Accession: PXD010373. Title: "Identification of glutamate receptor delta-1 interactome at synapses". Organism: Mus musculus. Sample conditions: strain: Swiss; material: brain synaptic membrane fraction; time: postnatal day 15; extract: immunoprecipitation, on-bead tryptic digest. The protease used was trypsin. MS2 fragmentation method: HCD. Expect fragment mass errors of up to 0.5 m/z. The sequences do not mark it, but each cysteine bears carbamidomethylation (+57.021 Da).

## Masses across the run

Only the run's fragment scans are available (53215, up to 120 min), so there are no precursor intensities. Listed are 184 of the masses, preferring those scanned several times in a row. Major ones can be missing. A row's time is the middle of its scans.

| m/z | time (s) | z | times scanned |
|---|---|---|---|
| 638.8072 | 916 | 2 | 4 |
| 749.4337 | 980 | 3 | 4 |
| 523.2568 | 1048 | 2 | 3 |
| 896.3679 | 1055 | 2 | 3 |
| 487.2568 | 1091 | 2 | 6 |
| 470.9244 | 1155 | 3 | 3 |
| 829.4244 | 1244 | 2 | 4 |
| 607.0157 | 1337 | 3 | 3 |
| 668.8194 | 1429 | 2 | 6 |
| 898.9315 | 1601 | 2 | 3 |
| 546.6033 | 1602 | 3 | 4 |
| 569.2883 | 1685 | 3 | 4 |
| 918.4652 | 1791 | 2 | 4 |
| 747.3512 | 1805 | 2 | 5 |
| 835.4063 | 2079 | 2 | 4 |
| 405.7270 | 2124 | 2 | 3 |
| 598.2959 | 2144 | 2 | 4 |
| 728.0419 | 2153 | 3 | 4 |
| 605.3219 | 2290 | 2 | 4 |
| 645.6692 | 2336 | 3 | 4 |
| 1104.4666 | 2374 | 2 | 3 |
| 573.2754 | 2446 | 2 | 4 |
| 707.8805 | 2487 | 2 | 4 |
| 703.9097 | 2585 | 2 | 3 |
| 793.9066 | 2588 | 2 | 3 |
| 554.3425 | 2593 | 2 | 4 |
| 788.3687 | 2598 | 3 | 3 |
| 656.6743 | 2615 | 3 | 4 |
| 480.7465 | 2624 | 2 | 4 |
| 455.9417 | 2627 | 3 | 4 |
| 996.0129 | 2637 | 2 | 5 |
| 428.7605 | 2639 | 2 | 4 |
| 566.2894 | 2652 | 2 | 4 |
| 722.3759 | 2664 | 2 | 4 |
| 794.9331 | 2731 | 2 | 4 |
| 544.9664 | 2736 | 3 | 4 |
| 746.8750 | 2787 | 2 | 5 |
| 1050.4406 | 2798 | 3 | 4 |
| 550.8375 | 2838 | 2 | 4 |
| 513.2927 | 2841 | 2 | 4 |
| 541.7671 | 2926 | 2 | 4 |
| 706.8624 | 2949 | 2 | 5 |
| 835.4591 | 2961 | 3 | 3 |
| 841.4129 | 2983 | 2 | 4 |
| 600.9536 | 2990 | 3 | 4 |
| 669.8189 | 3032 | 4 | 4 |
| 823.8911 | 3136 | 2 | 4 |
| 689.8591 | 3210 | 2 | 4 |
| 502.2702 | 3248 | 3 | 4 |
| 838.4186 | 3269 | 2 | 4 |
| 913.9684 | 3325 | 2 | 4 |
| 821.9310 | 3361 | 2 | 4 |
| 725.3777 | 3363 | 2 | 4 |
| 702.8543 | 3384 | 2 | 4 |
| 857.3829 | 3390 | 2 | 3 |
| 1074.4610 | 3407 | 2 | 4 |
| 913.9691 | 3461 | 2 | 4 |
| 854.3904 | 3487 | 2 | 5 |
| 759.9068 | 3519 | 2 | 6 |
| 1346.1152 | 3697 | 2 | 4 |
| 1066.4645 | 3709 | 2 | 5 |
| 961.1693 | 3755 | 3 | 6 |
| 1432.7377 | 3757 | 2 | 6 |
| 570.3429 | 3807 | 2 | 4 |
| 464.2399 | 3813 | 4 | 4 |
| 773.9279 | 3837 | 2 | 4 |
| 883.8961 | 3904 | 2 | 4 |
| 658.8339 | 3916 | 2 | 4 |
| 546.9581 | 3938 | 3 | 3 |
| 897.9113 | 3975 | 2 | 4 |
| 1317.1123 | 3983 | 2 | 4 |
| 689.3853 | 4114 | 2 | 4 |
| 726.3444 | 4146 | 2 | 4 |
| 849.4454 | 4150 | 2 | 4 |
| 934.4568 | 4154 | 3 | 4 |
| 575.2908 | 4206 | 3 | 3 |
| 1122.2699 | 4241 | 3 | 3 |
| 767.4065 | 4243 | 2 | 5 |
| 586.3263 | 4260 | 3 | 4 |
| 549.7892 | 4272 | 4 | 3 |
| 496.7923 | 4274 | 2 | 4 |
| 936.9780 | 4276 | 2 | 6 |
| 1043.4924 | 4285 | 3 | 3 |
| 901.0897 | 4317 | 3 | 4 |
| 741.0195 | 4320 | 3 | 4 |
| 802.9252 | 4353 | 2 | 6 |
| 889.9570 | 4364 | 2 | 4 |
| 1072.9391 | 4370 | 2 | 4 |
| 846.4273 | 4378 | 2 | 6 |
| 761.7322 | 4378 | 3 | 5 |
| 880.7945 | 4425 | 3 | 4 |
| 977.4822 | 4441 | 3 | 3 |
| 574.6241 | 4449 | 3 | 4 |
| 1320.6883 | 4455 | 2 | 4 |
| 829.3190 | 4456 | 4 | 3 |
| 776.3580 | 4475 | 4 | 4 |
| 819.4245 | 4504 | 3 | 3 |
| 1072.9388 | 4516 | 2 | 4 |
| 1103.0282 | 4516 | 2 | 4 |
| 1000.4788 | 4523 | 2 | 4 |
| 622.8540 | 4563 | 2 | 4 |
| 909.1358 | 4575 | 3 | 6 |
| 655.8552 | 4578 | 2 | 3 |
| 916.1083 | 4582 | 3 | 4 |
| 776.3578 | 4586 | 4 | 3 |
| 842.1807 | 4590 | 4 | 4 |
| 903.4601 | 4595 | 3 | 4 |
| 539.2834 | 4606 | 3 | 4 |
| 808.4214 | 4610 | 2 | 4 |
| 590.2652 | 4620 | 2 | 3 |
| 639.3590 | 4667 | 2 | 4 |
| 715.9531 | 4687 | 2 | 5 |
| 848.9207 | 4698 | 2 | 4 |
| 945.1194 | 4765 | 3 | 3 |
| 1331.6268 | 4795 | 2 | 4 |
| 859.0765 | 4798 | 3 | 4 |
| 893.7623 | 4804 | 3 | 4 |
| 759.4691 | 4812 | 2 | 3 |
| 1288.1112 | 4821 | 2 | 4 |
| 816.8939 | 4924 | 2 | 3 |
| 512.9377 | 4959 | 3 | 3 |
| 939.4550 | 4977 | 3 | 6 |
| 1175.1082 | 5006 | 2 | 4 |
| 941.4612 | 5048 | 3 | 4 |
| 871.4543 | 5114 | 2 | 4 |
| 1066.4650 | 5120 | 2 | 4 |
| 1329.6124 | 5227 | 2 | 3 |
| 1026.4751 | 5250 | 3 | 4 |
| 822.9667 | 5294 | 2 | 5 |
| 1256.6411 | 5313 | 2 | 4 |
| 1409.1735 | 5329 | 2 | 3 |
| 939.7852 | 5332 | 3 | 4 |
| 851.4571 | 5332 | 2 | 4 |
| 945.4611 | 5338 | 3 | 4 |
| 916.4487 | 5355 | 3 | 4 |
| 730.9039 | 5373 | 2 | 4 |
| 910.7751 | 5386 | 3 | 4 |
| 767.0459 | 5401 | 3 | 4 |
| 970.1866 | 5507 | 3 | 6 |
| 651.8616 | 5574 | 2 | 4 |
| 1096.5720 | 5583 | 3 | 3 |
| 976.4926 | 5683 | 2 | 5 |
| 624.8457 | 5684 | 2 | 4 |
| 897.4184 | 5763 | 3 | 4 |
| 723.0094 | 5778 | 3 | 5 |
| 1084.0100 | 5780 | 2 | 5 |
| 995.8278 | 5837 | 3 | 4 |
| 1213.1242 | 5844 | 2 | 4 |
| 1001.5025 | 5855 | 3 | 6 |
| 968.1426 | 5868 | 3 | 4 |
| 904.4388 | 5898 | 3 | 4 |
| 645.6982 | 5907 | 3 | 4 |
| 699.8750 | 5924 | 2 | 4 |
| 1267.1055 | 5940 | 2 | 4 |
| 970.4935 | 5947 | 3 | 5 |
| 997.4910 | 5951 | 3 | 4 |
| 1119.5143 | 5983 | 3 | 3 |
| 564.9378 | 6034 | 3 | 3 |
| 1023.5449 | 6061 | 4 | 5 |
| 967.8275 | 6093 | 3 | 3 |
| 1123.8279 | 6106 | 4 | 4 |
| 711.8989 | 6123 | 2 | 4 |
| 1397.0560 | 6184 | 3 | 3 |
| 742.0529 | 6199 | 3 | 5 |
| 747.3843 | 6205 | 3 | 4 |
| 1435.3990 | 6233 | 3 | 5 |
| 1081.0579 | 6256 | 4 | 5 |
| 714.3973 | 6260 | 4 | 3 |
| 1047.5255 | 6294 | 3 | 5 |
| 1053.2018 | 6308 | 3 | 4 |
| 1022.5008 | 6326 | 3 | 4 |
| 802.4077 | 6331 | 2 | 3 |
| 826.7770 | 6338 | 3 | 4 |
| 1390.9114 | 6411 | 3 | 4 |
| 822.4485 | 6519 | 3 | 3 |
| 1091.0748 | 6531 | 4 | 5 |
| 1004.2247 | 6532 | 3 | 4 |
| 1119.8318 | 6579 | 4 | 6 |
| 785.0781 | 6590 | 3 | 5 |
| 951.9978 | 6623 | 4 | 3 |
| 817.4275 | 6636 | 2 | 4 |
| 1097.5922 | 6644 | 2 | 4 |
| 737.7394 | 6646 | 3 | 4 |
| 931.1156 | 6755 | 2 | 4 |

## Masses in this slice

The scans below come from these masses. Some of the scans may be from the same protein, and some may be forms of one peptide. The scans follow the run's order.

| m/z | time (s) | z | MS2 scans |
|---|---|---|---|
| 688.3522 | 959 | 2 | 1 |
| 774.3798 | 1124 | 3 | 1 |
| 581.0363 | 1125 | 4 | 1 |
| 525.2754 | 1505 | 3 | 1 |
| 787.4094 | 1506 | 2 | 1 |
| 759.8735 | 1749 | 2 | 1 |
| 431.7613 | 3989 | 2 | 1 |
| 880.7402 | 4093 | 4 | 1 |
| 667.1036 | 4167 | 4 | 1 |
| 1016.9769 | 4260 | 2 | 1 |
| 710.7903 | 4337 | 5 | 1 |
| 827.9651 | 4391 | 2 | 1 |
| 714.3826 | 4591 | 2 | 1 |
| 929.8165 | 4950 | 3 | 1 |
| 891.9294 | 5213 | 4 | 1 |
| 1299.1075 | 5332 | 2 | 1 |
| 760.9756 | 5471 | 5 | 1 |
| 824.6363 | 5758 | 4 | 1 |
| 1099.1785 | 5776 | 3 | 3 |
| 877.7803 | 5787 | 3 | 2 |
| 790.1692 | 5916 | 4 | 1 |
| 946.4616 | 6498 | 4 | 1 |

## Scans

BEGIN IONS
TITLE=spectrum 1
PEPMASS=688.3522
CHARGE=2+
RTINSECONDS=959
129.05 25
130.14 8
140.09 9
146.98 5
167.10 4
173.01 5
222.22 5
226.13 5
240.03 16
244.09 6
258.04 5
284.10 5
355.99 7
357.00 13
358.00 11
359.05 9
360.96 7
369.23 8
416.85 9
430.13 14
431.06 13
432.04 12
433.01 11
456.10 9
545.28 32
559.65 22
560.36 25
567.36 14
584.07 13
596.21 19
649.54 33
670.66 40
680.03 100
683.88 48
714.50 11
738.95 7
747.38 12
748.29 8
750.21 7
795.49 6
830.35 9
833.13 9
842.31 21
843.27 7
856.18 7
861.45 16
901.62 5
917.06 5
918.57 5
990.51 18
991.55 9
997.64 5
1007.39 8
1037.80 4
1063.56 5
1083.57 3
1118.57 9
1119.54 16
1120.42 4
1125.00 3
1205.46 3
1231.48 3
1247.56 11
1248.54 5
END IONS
Matches:
* KEKENGFSSPPR: 99%
Identified fragments:
559.65 y10++
990.51 y9
861.45 y8
240.03 b2-H2O
747.38 y7
1247.56 y11
1118.57 y10
991.55 y9 13C
456.10 y4
369.23 y3 or b3-NH3
1007.39 b9
748.29 y7 13C
258.04 b2
1248.54 y11 13C

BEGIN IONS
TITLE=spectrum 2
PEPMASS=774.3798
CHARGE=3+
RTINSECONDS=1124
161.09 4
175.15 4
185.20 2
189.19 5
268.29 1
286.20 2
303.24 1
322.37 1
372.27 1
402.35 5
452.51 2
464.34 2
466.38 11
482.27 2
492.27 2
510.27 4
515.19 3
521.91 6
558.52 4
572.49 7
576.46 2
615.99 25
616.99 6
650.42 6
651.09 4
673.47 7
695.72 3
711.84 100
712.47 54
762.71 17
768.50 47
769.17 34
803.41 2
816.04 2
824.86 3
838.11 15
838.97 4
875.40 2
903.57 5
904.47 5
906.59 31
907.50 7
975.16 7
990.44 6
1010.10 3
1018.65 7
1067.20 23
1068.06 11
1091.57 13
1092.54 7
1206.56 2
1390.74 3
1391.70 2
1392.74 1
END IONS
Matches:
* TSPSHHRQPSDTSETTGLVQR: 99%
Identified fragments:
711.84 y19+++
768.50 parent-H2O+++
906.59 y16++
615.99 b11++
1067.20 y19++
838.11 y15++
1091.57 y10
466.38 b8++
1092.54 y10 13C
673.47 y6
1018.65 y18++
975.16 y17++
572.49 y5
990.44 y9
402.35 y3
903.57 y8
189.19 b2
510.27 b5
161.09 a2
175.15 y1
558.52 b10++
1390.74 y13
824.86 b15++
492.27 b5-H2O
803.41 b7
1206.56 y11
452.51 y8++
1391.70 y13 13C
303.24 y2

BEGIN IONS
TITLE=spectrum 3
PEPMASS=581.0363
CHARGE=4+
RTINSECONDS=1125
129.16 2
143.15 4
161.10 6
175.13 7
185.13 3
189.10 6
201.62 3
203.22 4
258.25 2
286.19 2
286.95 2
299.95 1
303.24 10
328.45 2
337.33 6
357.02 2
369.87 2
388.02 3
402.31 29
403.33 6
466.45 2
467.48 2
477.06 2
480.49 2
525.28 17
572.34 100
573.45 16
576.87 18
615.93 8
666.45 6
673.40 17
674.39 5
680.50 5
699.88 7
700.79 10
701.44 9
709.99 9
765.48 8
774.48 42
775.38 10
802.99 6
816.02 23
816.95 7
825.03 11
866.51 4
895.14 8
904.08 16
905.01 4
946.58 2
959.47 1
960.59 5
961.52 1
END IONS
Same neutral mass as scan 2, at another charge and at about the same time. Shared peaks include scan 2's b2, b11++, b15++, y1, y2, y5 and y6.
Matches:
* TSPSHHRQPSDTSETTGLVQR: 99%
Identified fragments:
572.34 y5
774.48 y7
402.31 y3 or b7++
816.02 b15-H2O++
576.87 parent-H2O++++
673.40 y6
904.08 b17++
573.45 y5 13C
825.03 b15++
303.24 y2
775.38 y7 13C
700.79 b13-H2O++
709.99 b13++
615.93 b11++
765.48 b14-H2O++
175.13 y1
666.45 b12++
189.10 b2
161.10 a2
337.33 y6++
674.39 y6 13C
960.59 b18++
866.51 b16-H2O++
201.62 y3++
286.19 b3

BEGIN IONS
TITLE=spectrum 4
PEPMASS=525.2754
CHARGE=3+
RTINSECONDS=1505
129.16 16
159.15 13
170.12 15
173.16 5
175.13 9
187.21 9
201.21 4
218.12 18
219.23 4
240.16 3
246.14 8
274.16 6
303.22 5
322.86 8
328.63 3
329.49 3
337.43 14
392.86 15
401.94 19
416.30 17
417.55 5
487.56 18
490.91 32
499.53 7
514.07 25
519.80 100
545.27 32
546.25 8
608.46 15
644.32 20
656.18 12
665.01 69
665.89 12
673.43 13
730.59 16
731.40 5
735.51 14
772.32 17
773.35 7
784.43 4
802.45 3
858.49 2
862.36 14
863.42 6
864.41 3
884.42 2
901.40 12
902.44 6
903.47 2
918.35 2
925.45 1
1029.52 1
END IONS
Matches:
* NMLRQEEKELQR: 99%
Identified fragments:
665.01 y10++
545.27 y4
401.94 y6++
218.12 a2
487.56 y11+++
772.32 b6
416.30 y3
730.59 y11++
608.46 y9++
392.86 y6-H2O++
337.43 y5++
673.43 y5
901.40 b7
175.13 y1
546.25 y4 13C
246.14 b2
773.35 b6 13C
902.44 b7 13C
303.22 y2
784.43 y6-H2O
802.45 y6
884.42 b7-NH3
1029.52 b8

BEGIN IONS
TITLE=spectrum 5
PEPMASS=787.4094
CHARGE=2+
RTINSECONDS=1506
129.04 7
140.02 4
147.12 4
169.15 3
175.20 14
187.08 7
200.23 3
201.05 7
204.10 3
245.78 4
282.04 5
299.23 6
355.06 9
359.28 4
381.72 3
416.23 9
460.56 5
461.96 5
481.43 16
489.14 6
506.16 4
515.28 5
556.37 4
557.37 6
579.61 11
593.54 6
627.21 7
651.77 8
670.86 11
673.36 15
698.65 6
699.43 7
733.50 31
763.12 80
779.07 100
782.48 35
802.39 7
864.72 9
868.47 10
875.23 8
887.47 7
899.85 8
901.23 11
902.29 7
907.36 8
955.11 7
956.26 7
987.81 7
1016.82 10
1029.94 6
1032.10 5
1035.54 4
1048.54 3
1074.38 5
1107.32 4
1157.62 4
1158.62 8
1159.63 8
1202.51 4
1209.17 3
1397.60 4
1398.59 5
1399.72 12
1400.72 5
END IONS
The same neutral mass as scan 4, at another charge and at about the same time. Shared peaks include that scan's b7, y1, y3, y5 and y6.
Matches:
* NMLRQEEKELQR: 99%
Identified fragments:
673.36 y5
175.20 y1
1399.72 b11
901.23 b7
416.23 y3
1158.62 b9
902.29 b7 13C
802.39 y6
1400.72 b11 13C
515.28 b4
359.28 b3

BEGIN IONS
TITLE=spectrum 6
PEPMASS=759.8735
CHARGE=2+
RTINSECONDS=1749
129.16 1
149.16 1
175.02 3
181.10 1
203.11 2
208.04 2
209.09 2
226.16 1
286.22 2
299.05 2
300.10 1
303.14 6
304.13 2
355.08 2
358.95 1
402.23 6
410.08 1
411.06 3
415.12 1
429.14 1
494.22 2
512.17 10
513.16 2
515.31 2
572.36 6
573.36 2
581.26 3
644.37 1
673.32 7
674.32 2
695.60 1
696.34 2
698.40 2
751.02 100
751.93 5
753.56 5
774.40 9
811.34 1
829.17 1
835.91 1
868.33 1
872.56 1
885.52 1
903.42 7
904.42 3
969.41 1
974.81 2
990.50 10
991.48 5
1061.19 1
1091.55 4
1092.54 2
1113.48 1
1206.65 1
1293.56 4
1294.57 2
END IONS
Compared with scan 3, this peptide measures about 802.38 Da lighter. The peaks in common include scan 3's y1, y2, y5, y6 and y7.
Matches:
* QPSDTSETTGLVQR: 99%
Identified fragments:
751.02 parent-H2O++
990.50 y9
512.17 b5-NH3
774.40 y7
903.42 y8
673.32 y6
572.36 y5
402.23 y3
303.14 y2
991.48 y9 13C
1293.56 y12
1091.55 y10
411.06 b4-NH3
175.02 y1
904.42 y8 13C
209.09 b2-NH3
1294.57 y12 13C
1092.54 y10 13C
674.32 y6 13C
573.36 y5 13C
208.04 b2-H2O
513.16 b5-NH3 13C
515.31 y4

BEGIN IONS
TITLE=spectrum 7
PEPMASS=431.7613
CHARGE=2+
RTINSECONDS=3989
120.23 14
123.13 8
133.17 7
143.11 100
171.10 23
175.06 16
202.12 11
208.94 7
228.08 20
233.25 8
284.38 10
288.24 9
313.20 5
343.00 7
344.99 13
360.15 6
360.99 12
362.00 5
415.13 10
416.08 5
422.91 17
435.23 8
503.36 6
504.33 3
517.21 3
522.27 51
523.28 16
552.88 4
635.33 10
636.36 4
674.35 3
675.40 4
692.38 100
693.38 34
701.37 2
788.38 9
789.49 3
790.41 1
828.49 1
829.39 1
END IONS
Matches:
* GLGLSFLR: 99%
Identified fragments:
692.38 y6
143.11 a2
522.27 y4
693.38 y6 13C
171.10 b2
228.08 b3
422.91 parent-H2O++
175.06 y1
523.28 y4 13C
120.23 imm(F)
635.33 y5
288.24 y2
788.38 y7-NH3
435.23 y3
313.20 a4
636.36 y5 13C
675.40 y6-NH3
789.49 y7-NH3 13C
674.35 y6-H2O

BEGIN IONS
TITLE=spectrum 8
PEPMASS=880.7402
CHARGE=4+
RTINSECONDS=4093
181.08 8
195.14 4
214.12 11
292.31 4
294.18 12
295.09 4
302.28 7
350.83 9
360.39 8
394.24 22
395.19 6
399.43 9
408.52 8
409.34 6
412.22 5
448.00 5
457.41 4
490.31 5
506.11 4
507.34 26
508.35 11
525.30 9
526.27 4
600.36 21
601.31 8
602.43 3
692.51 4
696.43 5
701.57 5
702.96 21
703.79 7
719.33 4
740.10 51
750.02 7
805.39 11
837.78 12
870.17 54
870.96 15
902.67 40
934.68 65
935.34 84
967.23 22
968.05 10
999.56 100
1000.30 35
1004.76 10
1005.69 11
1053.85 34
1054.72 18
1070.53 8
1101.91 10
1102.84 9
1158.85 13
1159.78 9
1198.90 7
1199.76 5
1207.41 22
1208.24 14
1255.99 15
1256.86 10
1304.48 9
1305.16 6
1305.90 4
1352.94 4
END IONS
Matches:
* VNPTIPPPPPPPPLPPPQHITGPKPLQDPEVQK: 99%
Identified fragments:
999.56 y28+++
934.68 y26+++
870.17 y24+++
1053.85 y19++
507.34 b5-H2O
394.24 b4-H2O
1207.41 y22++
967.23 y27+++
702.96 y19+++
600.36 y5
1255.99 y23++
1158.85 y21++
837.78 y23+++
294.18 b3-NH3
214.12 b2
508.35 b5-H2O 13C
805.39 y22+++ or b16++
525.30 b5
1304.48 y24++
601.31 y5 13C
412.22 b4
701.57 b7-H2O
1352.94 y25++
526.27 b5 13C
719.33 b7

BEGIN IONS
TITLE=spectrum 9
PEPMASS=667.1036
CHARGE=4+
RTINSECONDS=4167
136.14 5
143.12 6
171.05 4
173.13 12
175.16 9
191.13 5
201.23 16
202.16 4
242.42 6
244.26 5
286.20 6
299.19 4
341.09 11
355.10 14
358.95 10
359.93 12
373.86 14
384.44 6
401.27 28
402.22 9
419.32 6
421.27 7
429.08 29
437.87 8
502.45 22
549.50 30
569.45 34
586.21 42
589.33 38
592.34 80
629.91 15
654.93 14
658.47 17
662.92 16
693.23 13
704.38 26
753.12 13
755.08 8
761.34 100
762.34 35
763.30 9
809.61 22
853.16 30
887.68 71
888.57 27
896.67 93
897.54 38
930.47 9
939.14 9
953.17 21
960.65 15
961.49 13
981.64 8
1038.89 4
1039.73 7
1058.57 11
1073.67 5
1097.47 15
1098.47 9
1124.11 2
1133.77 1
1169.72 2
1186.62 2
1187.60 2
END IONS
Matches:
* (ac)-SIRLPHSIDRLSSLSSLGDSTPER: 99%
Identified fragments:
761.34 y7
896.67 b16++
887.68 b16-H2O++
589.33 y5
762.34 y7 13C
569.45 b15+++
853.16 b15++
401.27 y3
704.38 y6
502.45 y4 or b13+++
809.61 b14++
953.17 b17++
662.92 parent-H2O++++
201.23 y3++
960.65 y18++
373.86 b6++
654.93 b18+++
961.49 y9
753.12 b13++
693.23 b19+++
402.22 y3 13C
175.16 y1
981.64 b18++
437.87 y8++
286.20 y2-H2O
1073.67 b20-H2O++
1124.11 b21-H2O++

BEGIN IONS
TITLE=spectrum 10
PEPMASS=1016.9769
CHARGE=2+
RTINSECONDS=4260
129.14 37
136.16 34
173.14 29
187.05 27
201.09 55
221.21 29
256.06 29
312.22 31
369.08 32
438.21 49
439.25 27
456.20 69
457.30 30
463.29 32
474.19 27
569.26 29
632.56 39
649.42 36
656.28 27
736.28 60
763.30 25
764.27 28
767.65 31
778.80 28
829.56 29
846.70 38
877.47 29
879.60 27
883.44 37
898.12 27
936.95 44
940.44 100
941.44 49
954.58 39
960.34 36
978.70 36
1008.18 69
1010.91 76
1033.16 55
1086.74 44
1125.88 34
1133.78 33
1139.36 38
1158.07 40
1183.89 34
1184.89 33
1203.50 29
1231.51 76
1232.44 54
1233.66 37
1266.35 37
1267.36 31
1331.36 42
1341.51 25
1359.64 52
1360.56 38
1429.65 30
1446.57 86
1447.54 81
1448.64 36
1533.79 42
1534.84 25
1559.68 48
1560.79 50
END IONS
Matches:
* SLSSVLSQYQGFSGEDGGSK: 99%
Identified fragments:
940.44 y10
1446.57 y14
1447.54 y14 13C
1231.51 y12
1008.18 parent-H2O++
456.20 b5-H2O
736.28 y8
201.09 b2
1232.44 y12 13C
1359.64 y13
1560.79 y15 13C
941.44 y10 13C
1559.68 y15
1360.56 y13 13C
129.14 y1-H2O
883.44 y9
136.16 imm(Y)
463.29 y5
173.14 a2
569.26 b6-H2O
474.19 b5
656.28 b7-H2O
1341.51 y13-H2O

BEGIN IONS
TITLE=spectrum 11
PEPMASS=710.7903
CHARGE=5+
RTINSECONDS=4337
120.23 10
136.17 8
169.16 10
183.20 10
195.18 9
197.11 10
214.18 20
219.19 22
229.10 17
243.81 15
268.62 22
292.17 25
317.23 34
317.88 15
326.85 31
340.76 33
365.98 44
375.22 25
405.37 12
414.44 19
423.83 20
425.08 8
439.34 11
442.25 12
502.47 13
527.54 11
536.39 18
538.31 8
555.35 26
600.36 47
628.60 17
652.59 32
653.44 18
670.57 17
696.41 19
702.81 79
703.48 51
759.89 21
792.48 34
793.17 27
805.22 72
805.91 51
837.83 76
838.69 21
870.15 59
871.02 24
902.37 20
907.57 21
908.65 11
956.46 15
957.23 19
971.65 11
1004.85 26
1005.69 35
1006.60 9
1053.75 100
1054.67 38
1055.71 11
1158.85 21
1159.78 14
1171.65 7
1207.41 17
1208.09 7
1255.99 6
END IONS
Matches:
* VNPMIPPPPPPPPLPPPQHITGPKPLQDPEVQK: 90%
Identified fragments:
1053.75 y9 or y19++
702.81 y19+++
837.83 y23+++
805.22 y22+++
870.15 y24+++
600.36 y5
652.59 b6
326.85 b6++
555.35 b5
1158.85 y21++
214.18 b2
902.37 y25+++
653.44 b6 13C
1207.41 y22++
670.57 y18+++
956.46 y8
442.25 b4
527.54 y9++ or a5
197.11 b2-NH3
538.31 b5-NH3
1255.99 y23++

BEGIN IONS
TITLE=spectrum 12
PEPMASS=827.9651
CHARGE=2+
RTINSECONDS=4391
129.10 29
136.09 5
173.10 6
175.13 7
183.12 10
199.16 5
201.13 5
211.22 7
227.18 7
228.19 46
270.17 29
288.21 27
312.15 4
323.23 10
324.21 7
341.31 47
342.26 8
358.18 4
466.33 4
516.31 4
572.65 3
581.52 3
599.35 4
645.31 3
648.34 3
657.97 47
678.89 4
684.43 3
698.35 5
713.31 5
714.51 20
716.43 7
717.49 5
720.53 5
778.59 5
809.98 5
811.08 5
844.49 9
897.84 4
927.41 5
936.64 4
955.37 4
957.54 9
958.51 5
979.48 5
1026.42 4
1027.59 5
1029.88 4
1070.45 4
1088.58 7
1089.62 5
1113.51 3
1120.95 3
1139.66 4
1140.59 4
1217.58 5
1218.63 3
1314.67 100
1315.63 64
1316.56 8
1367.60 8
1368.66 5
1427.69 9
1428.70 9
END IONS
Matches:
* VKIPEMLQAEIDLR: 99%
Identified fragments:
1314.67 y11
1315.63 y11 13C
657.97 y11++
341.31 b3
228.19 b2
270.17 y2-H2O
288.21 y2
714.51 y12++
323.23 b3-H2O
1427.69 y12
1428.70 y12 13C
957.54 y8
844.49 y7
1367.60 b12
716.43 y6
1088.58 y9
211.22 b2-NH3
175.13 y1
1217.58 y10
1368.66 b12 13C
778.59 y13++
958.51 y8 13C
1089.62 y9 13C
516.31 y4
1139.66 b10
1218.63 y10 13C
645.31 y5

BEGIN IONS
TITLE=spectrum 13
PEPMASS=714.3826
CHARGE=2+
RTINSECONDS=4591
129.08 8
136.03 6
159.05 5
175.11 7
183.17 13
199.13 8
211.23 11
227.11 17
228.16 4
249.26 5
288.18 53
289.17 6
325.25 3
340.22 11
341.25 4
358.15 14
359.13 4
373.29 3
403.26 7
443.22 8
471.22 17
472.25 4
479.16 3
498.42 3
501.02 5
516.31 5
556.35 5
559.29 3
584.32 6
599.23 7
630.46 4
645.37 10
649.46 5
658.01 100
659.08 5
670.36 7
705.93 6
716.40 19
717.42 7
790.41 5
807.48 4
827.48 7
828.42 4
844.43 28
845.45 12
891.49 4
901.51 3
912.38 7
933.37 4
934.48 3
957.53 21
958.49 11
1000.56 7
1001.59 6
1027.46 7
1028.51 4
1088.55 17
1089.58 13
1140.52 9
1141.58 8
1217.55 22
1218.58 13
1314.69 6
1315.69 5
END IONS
Relative to scan 12, the neutral mass is about 227.16 Da lighter. Shared peaks include scan 12's y5, y6, y7, y8, y9, y10, y11 and y11++. Moved by the same mass: scan 12's b10 to 912.38 (b8 here), b12 to 1140.52 (b10 here).
Matches:
* IPEMLQAEIDLR: 99%
Identified fragments:
658.01 y11++
288.18 y2
844.43 y7
1217.55 y10
957.53 y8
716.40 y6
471.22 b4
1088.55 y9
1218.58 y10 13C
183.17 a2
1089.58 y9 13C
845.45 y7 13C
211.23 b2
958.49 y8 13C
340.22 b3
645.37 y5
1140.52 b10
443.22 a4
1141.58 b10 13C
175.11 y1
717.42 y6 13C
403.26 y3
912.38 b8
827.48 y7-NH3
584.32 b5
1314.69 y11
556.35 a5
1315.69 y11 13C
516.31 y4
472.25 b4 13C
828.42 y7-NH3 13C

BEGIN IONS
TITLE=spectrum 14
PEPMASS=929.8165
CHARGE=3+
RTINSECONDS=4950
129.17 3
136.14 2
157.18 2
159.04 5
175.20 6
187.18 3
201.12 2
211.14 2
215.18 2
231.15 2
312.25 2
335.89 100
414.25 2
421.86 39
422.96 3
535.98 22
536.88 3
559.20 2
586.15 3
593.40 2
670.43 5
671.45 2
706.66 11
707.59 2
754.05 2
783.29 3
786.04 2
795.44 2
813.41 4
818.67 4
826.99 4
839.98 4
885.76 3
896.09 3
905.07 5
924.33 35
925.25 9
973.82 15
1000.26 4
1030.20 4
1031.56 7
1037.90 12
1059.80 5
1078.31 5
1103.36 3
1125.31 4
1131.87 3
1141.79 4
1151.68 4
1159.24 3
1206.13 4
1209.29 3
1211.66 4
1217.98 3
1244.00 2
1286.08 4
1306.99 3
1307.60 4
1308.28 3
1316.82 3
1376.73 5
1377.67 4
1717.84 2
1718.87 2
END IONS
Matches:
* RTLGLGSLYGENDLLDLDGDPLRER: 90%
Identified fragments:
335.89 y5++
421.86 y7++
535.98 y9++
973.82 b18++
706.66 y12++
175.20 y1
905.07 y16-H2O++
670.43 y5
1059.80 b20++
1376.73 b13
1377.67 b13 13C
885.76 y15++
129.17 a1
1209.29 y22++
1717.84 b16
136.14 imm(Y)
1718.87 b16 13C
157.18 y1-H2O
671.45 y5 13C

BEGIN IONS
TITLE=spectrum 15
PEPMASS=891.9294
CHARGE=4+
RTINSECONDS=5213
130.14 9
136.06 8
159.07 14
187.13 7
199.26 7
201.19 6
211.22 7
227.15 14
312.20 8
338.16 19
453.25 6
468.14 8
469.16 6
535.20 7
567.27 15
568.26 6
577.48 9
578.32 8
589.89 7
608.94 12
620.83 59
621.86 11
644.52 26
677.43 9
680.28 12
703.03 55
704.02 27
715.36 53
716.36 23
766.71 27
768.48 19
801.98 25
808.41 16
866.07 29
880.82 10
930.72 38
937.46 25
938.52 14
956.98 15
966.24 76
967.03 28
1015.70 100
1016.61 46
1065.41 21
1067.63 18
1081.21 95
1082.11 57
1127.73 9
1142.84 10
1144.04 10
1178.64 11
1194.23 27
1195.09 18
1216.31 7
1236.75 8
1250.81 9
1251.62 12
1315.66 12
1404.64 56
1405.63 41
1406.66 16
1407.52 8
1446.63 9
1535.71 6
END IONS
Matches:
* LRNSEDPRSALYEAQEAVMPEIQEQINDYR: 99%
Identified fragments:
1015.70 b18++
1081.21 b19++
966.24 b17++
1404.64 y11
703.03 y11++
715.36 b6
1405.63 y11 13C
930.72 b16++
866.07 b15++
1194.23 b21++
766.71 b13++
644.52 b17+++
937.46 y7
801.98 b14++
716.36 b6 13C
1065.41 y8
768.48 y12++
338.16 y2
808.41 y6
567.27 y4
956.98 b17-H2O++
938.52 y7 13C
227.15 y3++ or b4-H2O++
680.28 y5
1178.64 y9
1250.81 b22++
677.43 b18+++
136.06 imm(Y)
589.89 y9++
1535.71 y12
568.26 y4 13C

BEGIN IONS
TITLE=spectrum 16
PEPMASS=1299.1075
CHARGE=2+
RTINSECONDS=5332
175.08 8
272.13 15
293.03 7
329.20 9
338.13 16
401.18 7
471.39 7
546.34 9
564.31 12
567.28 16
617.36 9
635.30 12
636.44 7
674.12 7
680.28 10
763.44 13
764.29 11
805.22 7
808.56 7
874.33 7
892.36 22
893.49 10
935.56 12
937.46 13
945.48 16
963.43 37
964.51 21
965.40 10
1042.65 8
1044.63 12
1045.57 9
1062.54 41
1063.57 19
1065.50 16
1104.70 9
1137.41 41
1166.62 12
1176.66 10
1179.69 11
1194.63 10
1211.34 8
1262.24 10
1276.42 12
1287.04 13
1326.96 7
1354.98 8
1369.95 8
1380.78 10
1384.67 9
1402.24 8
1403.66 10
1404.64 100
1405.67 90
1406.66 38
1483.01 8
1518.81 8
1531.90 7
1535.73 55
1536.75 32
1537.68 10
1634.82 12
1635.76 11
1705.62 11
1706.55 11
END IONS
Against scan 15, this peptide measures about 967.49 Da lighter. Shared peaks include scan 15's y2, y4, y5, y6, y7, y8, y11 and y12.
Matches:
* SALYEAQEAVMPEIQEQINDYR: 99%
Identified fragments:
1404.64 y11
1405.67 y11 13C
1535.73 y12
1062.54 b10
963.43 b9
1536.75 y12 13C
892.36 b8
964.51 b9 13C
1063.57 b10 13C
567.28 y4
945.48 b9-H2O
338.13 y2
1065.50 y8
272.13 b3
937.46 y7
763.44 b7
635.30 b6
1634.82 y13
564.31 b5
1044.63 b10-H2O
1635.76 y13 13C
680.28 y5
893.49 b8 13C
617.36 b6-H2O
546.34 b5-H2O
175.08 y1
874.33 b8-H2O
808.56 y6

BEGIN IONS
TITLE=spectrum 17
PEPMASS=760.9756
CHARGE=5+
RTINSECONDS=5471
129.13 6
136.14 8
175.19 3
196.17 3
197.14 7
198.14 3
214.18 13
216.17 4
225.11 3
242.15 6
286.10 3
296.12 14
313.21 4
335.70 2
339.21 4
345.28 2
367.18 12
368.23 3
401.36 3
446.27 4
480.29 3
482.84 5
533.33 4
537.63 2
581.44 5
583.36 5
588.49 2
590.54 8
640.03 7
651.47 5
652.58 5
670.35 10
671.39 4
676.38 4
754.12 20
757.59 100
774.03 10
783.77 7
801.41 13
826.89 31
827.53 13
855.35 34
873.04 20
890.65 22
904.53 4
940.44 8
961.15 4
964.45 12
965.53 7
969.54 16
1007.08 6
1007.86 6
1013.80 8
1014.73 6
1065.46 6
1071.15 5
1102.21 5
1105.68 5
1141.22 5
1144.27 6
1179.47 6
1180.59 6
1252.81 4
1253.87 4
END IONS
Matches:
* QLAALGDILSKYEEDRSAPMDFAVNTYMSHTGIR via the M+1 peak: 98%
Identified fragments:
969.54 y25+++
296.12 b3-NH3
214.18 a2
801.41 y7
367.18 b4-NH3
964.45 y8
670.35 y6
590.54 y10++
940.44 y24+++ or b26-H2O+++
136.14 imm(Y)
242.15 b2
1179.47 y10
1065.46 y9
1180.59 y10 13C
583.36 y5
446.27 y4
533.33 y9++
671.39 y6 13C
313.21 b3
368.23 b4-NH3 13C
401.36 y7++
225.11 b2-NH3
175.19 y1
480.29 b5-NH3
345.28 y3

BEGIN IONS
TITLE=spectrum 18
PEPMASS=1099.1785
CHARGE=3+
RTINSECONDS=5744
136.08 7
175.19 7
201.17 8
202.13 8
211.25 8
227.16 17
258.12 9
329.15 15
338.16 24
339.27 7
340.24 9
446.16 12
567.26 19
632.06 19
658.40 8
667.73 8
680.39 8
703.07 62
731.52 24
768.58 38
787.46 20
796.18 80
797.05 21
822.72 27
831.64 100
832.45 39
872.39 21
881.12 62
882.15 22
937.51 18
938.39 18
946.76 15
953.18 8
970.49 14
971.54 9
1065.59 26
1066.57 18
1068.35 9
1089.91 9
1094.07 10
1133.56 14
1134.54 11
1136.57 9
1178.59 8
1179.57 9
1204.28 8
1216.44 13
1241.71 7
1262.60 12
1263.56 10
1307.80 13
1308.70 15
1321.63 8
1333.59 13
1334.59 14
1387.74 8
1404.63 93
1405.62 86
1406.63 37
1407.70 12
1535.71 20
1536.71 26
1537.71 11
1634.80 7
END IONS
Relative to scan 15, the neutral mass is about 269.17 Da lighter. The peaks in common include scan 15's y5, y7, y8, y9, y11, y11++, y12 and y12++. Shifted by that mass, divided by the ion's charge: that scan's b6 to 446.16 (b4 here), b13++ to 632.06 (b11++ here), b15++ to 731.52 (b13++ here), b16++ to 796.18 (b14++ here), b17++ to 831.64 (b15++ here).
Matches:
* NSEDPRSALYEAQEAVMPEIQEQINDYR: 99%
Identified fragments:
831.64 b15++
1404.63 y11
1405.62 y11 13C
796.18 b14++
703.07 y11++
881.12 b16++
768.58 y12++
1065.59 y8
338.16 y2
731.52 b13++
872.39 b16-NH3++ or b16-H2O++
1535.71 y12
632.06 b11++
567.26 y4
937.51 y7
1066.57 y8 13C
227.16 y3++
946.76 b17++
1308.70 b23++
970.49 b9
1133.56 b10
1333.59 b12
446.16 b4
1262.60 b11
1134.54 b10 13C
1263.56 b11 13C
971.54 b9 13C
1178.59 y9
202.13 b2
680.39 y5
658.40 b12-H2O++
1387.74 y11-NH3
175.19 y1
1634.80 y13
136.08 imm(Y)

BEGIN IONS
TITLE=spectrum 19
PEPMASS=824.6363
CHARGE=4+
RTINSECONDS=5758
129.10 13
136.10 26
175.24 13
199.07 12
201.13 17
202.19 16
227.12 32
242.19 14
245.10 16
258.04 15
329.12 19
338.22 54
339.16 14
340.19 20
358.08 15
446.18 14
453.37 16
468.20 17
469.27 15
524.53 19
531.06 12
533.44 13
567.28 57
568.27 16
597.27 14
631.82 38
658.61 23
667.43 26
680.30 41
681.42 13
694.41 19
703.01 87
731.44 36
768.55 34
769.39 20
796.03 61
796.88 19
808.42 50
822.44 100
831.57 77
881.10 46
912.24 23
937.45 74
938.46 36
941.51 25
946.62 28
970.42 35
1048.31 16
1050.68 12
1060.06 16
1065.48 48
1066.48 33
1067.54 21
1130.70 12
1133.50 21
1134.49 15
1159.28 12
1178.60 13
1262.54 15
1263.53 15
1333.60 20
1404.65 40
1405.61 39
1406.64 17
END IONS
Same neutral mass as scan 18, in a different charge state and at about the same time. Shared peaks include that scan's y4, y5, y7, y8, y9, y11, y11++ and y12++.
Matches:
* NSEDPRSALYEAQEAVMPEIQEQINDYR: 99%
Identified fragments:
822.44 b15-H2O++
703.01 y11++
831.57 b15++
937.45 y7
796.03 b14++
567.28 y4
338.22 y2
808.42 y6
1065.48 y8
881.10 b16++
680.30 y5
1404.65 y11
1405.61 y11 13C
631.82 b11++
731.44 b13++
938.46 y7 13C
970.42 b9
768.55 y12++
1066.48 y8 13C
227.12 y3++
946.62 b17++
667.43 b12++
136.10 imm(Y)
1133.50 b10
1333.60 b12
568.27 y4 13C
1134.49 b10 13C
1262.54 b11
446.18 b4
1178.60 y9
681.42 y5 13C
175.24 y1
533.44 y8++
1050.68 b19-H2O++

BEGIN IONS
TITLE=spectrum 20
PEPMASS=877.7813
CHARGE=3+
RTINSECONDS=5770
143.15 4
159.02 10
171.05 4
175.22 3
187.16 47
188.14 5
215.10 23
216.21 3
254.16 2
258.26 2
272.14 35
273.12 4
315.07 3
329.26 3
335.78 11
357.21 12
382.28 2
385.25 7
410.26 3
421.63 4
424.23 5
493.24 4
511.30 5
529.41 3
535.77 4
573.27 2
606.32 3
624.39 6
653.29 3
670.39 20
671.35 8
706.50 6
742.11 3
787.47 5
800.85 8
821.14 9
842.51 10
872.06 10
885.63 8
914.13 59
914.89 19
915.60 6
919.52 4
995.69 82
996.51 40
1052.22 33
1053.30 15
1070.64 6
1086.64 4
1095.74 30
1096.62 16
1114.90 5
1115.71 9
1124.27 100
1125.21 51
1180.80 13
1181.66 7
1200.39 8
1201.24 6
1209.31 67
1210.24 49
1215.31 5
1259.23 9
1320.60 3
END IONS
Relative to scan 14, the neutral mass is about 156.11 Da lighter. Shared peaks include that scan's y1, y5, y5++, y9++, y12++, y15++ and y22++.
Matches:
* TLGLGSLYGENDLLDLDGDPLRER: 99%
Identified fragments:
1124.27 y20++
995.69 y17++
1209.31 y22++
914.13 y16++
187.16 a2
272.14 b3
1052.22 y18++
1095.74 y19++
215.10 b2
670.39 y5
1180.80 y21++
357.21 a4
335.78 y5++
872.06 parent-H2O+++
842.51 y7
821.14 y14++
671.35 y5 13C
1200.39 y22-H2O++ or y22-NH3++
885.63 y15++
385.25 b4
624.39 b7-H2O
706.50 y12++
1070.64 y9
511.30 b6-H2O
424.23 b5-H2O
535.77 y9++
175.22 y1
529.41 b6
653.29 y5-NH3
573.27 y4
254.16 b3-H2O

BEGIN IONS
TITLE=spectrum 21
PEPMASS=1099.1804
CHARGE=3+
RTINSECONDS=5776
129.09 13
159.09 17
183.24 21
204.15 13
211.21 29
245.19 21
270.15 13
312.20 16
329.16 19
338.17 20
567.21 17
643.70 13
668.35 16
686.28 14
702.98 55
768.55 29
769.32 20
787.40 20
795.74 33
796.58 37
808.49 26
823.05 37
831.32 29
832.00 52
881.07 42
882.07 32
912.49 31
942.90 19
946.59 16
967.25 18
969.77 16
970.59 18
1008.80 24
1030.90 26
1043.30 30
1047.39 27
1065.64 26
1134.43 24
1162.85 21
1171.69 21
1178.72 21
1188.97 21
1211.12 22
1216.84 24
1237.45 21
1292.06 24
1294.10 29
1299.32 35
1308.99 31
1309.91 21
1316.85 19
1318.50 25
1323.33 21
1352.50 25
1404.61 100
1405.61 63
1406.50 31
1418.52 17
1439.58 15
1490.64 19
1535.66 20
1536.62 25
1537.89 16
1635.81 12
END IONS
The same neutral mass as scan 19, in a different charge state and at about the same time. Shared peaks include that scan's b17++, y2, y4, y6, y8, y9, y11 and y11++.
Matches:
* NSEDPRSALYEAQEAVMPEIQEQINDYR: 90%
Identified fragments:
1404.61 y11
1405.61 y11 13C
702.98 y11++
881.07 b16++
1299.32 y22++
795.74 b14++
1308.99 b23++
831.32 b15++
768.55 y12++ or b7-H2O
1065.64 y8
808.49 y6
1211.12 y20-H2O++
1178.72 y9
1535.66 y12
338.17 y2
970.59 b9
567.21 y4
946.59 b17++

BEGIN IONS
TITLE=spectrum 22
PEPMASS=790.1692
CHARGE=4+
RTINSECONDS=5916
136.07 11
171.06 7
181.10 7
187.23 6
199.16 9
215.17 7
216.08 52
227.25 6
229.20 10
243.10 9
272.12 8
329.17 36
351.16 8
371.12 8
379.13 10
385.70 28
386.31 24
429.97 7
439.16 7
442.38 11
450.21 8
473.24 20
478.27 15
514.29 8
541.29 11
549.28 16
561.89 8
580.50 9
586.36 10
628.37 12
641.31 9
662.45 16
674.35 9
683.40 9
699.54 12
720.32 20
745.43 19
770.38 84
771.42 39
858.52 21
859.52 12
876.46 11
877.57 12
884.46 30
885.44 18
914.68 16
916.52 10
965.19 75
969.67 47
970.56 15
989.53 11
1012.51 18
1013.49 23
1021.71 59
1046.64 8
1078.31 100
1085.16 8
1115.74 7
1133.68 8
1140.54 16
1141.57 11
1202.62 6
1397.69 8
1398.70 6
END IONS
Matches:
* SGAYVALTLLGSSPSSIGVSGLQQNPSLSGGPR: 99%
Identified fragments:
770.38 y8
216.08 b3
969.67 y20++
771.42 y8 13C
329.17 y3
884.46 y9
385.70 y8++
386.31 y4
1013.49 y21++
858.52 b9-H2O
473.24 y5
745.43 b8-H2O
885.44 y9 13C
1012.51 y10
662.45 b7
1140.54 y11
549.28 b6
478.27 b5
859.52 b9-H2O 13C
877.57 y18++
699.54 y14++
989.53 b10
136.07 imm(Y)
876.46 b9
586.36 y6
379.13 b4
1397.69 y14
450.21 a5
1085.16 y23++
351.16 a4
1046.64 b11
272.12 y2
1133.68 b12
1115.74 b12-H2O
1202.62 b13-H2O
1398.70 y14 13C

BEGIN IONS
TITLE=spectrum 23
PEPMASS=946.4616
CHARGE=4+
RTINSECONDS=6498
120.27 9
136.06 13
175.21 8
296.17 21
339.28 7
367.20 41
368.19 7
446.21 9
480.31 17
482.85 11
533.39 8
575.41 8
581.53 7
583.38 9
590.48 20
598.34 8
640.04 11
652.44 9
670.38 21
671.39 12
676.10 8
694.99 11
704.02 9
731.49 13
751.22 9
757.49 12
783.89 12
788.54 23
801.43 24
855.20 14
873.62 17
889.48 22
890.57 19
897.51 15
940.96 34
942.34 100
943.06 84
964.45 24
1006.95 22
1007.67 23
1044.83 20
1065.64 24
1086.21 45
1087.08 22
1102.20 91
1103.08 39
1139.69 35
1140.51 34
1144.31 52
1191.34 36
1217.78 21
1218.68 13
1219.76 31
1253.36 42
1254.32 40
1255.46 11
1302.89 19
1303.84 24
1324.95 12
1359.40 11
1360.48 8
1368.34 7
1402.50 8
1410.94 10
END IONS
Matches:
* (pyro)-QLAALGDILSKYEEDRSAPMDFAVNTYMSHTGIR: 99%
Identified fragments:
942.34 parent-H2O++++
1102.20 y29+++
1144.31 b21++
1253.36 b23++
367.20 b4
1139.69 y30+++
964.45 y8
801.43 y7
1065.64 y9 or a11
1006.95 y26+++
1217.78 b22++
296.17 b3
670.38 y6
1044.83 y27+++
590.48 y10++
1302.89 b24++
480.31 b5
897.51 y23+++
136.06 imm(Y)
671.39 y6 13C
482.85 y8++
640.04 y11++
446.21 y4
583.38 y5
652.44 b7 or y6-H2O
533.39 y9++
175.21 y1
581.53 y10-H2O++
368.19 b4 13C
339.28 a4

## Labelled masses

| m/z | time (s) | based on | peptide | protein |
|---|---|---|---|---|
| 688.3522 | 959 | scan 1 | KEKENGFSSPPR | Top1 |
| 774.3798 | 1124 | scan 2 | TSPSHHRQPSDTSETTGLVQR | Arhgef11 |
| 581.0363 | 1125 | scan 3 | TSPSHHRQPSDTSETTGLVQR | Arhgef11 |
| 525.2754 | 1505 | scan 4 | NMLRQEEKELQR | Arhgef11 |
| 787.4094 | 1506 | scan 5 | NMLRQEEKELQR | Arhgef11 |
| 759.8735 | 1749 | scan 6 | QPSDTSETTGLVQR | Arhgef11 |
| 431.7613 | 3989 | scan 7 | GLGLSFLR | Mtg2 |
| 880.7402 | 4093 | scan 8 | VNPTIPPPPPPPPLPPPQHITGPKPLQDPEVQK | a variant or close relative of Arhgef11 |
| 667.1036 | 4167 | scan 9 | (ac)-SIRLPHSIDRLSSLSSLGDSTPER | Arhgef11 |
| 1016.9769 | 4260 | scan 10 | SLSSVLSQYQGFSGEDGGSK | Mtg2 |
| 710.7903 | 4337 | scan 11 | VNPMIPPPPPPPPLPPPQHITGPKPLQDPEVQK | Arhgef11 |
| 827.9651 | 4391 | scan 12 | VKIPEMLQAEIDLR | Arhgef11 |
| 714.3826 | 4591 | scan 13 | IPEMLQAEIDLR | Arhgef11 |
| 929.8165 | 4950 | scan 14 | RTLGLGSLYGENDLLDLDGDPLRER | Arhgef11 |
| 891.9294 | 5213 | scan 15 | LRNSEDPRSALYEAQEAVMPEIQEQINDYR | Arhgef11 |
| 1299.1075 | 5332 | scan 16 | SALYEAQEAVMPEIQEQINDYR | Arhgef11 |
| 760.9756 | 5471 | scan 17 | QLAALGDILSKYEEDRSAPMDFAVNTYMSHTGIR via the M+1 peak | Arhgef11 |
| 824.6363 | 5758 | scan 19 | NSEDPRSALYEAQEAVMPEIQEQINDYR | Arhgef11 |
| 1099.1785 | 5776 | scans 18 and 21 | NSEDPRSALYEAQEAVMPEIQEQINDYR | Arhgef11 |
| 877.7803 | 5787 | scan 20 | TLGLGSLYGENDLLDLDGDPLRER | Arhgef11 |
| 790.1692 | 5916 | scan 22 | SGAYVALTLLGSSPSSIGVSGLQQNPSLSGGPR | Arhgef11 |
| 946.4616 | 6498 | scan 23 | (pyro)-QLAALGDILSKYEEDRSAPMDFAVNTYMSHTGIR | Arhgef11 |

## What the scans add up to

- Scans 2, 3, 4, 5, 6, 8, 9, 11, 12, 13, 14, 15, 16, 17, 18, 19, 20, 21, 22 and 23: 15 peptides of Rho guanine nucleotide exchange factor 11 (Arhgef11, Q68FM7) or of its close relatives.
- Scans 7 and 10: 2 peptides of Mitochondrial ribosome-associated GTPase 2 (Mtg2, A2AFK4). These scans cover residues 123-142 and 290-297 of its 405 residues.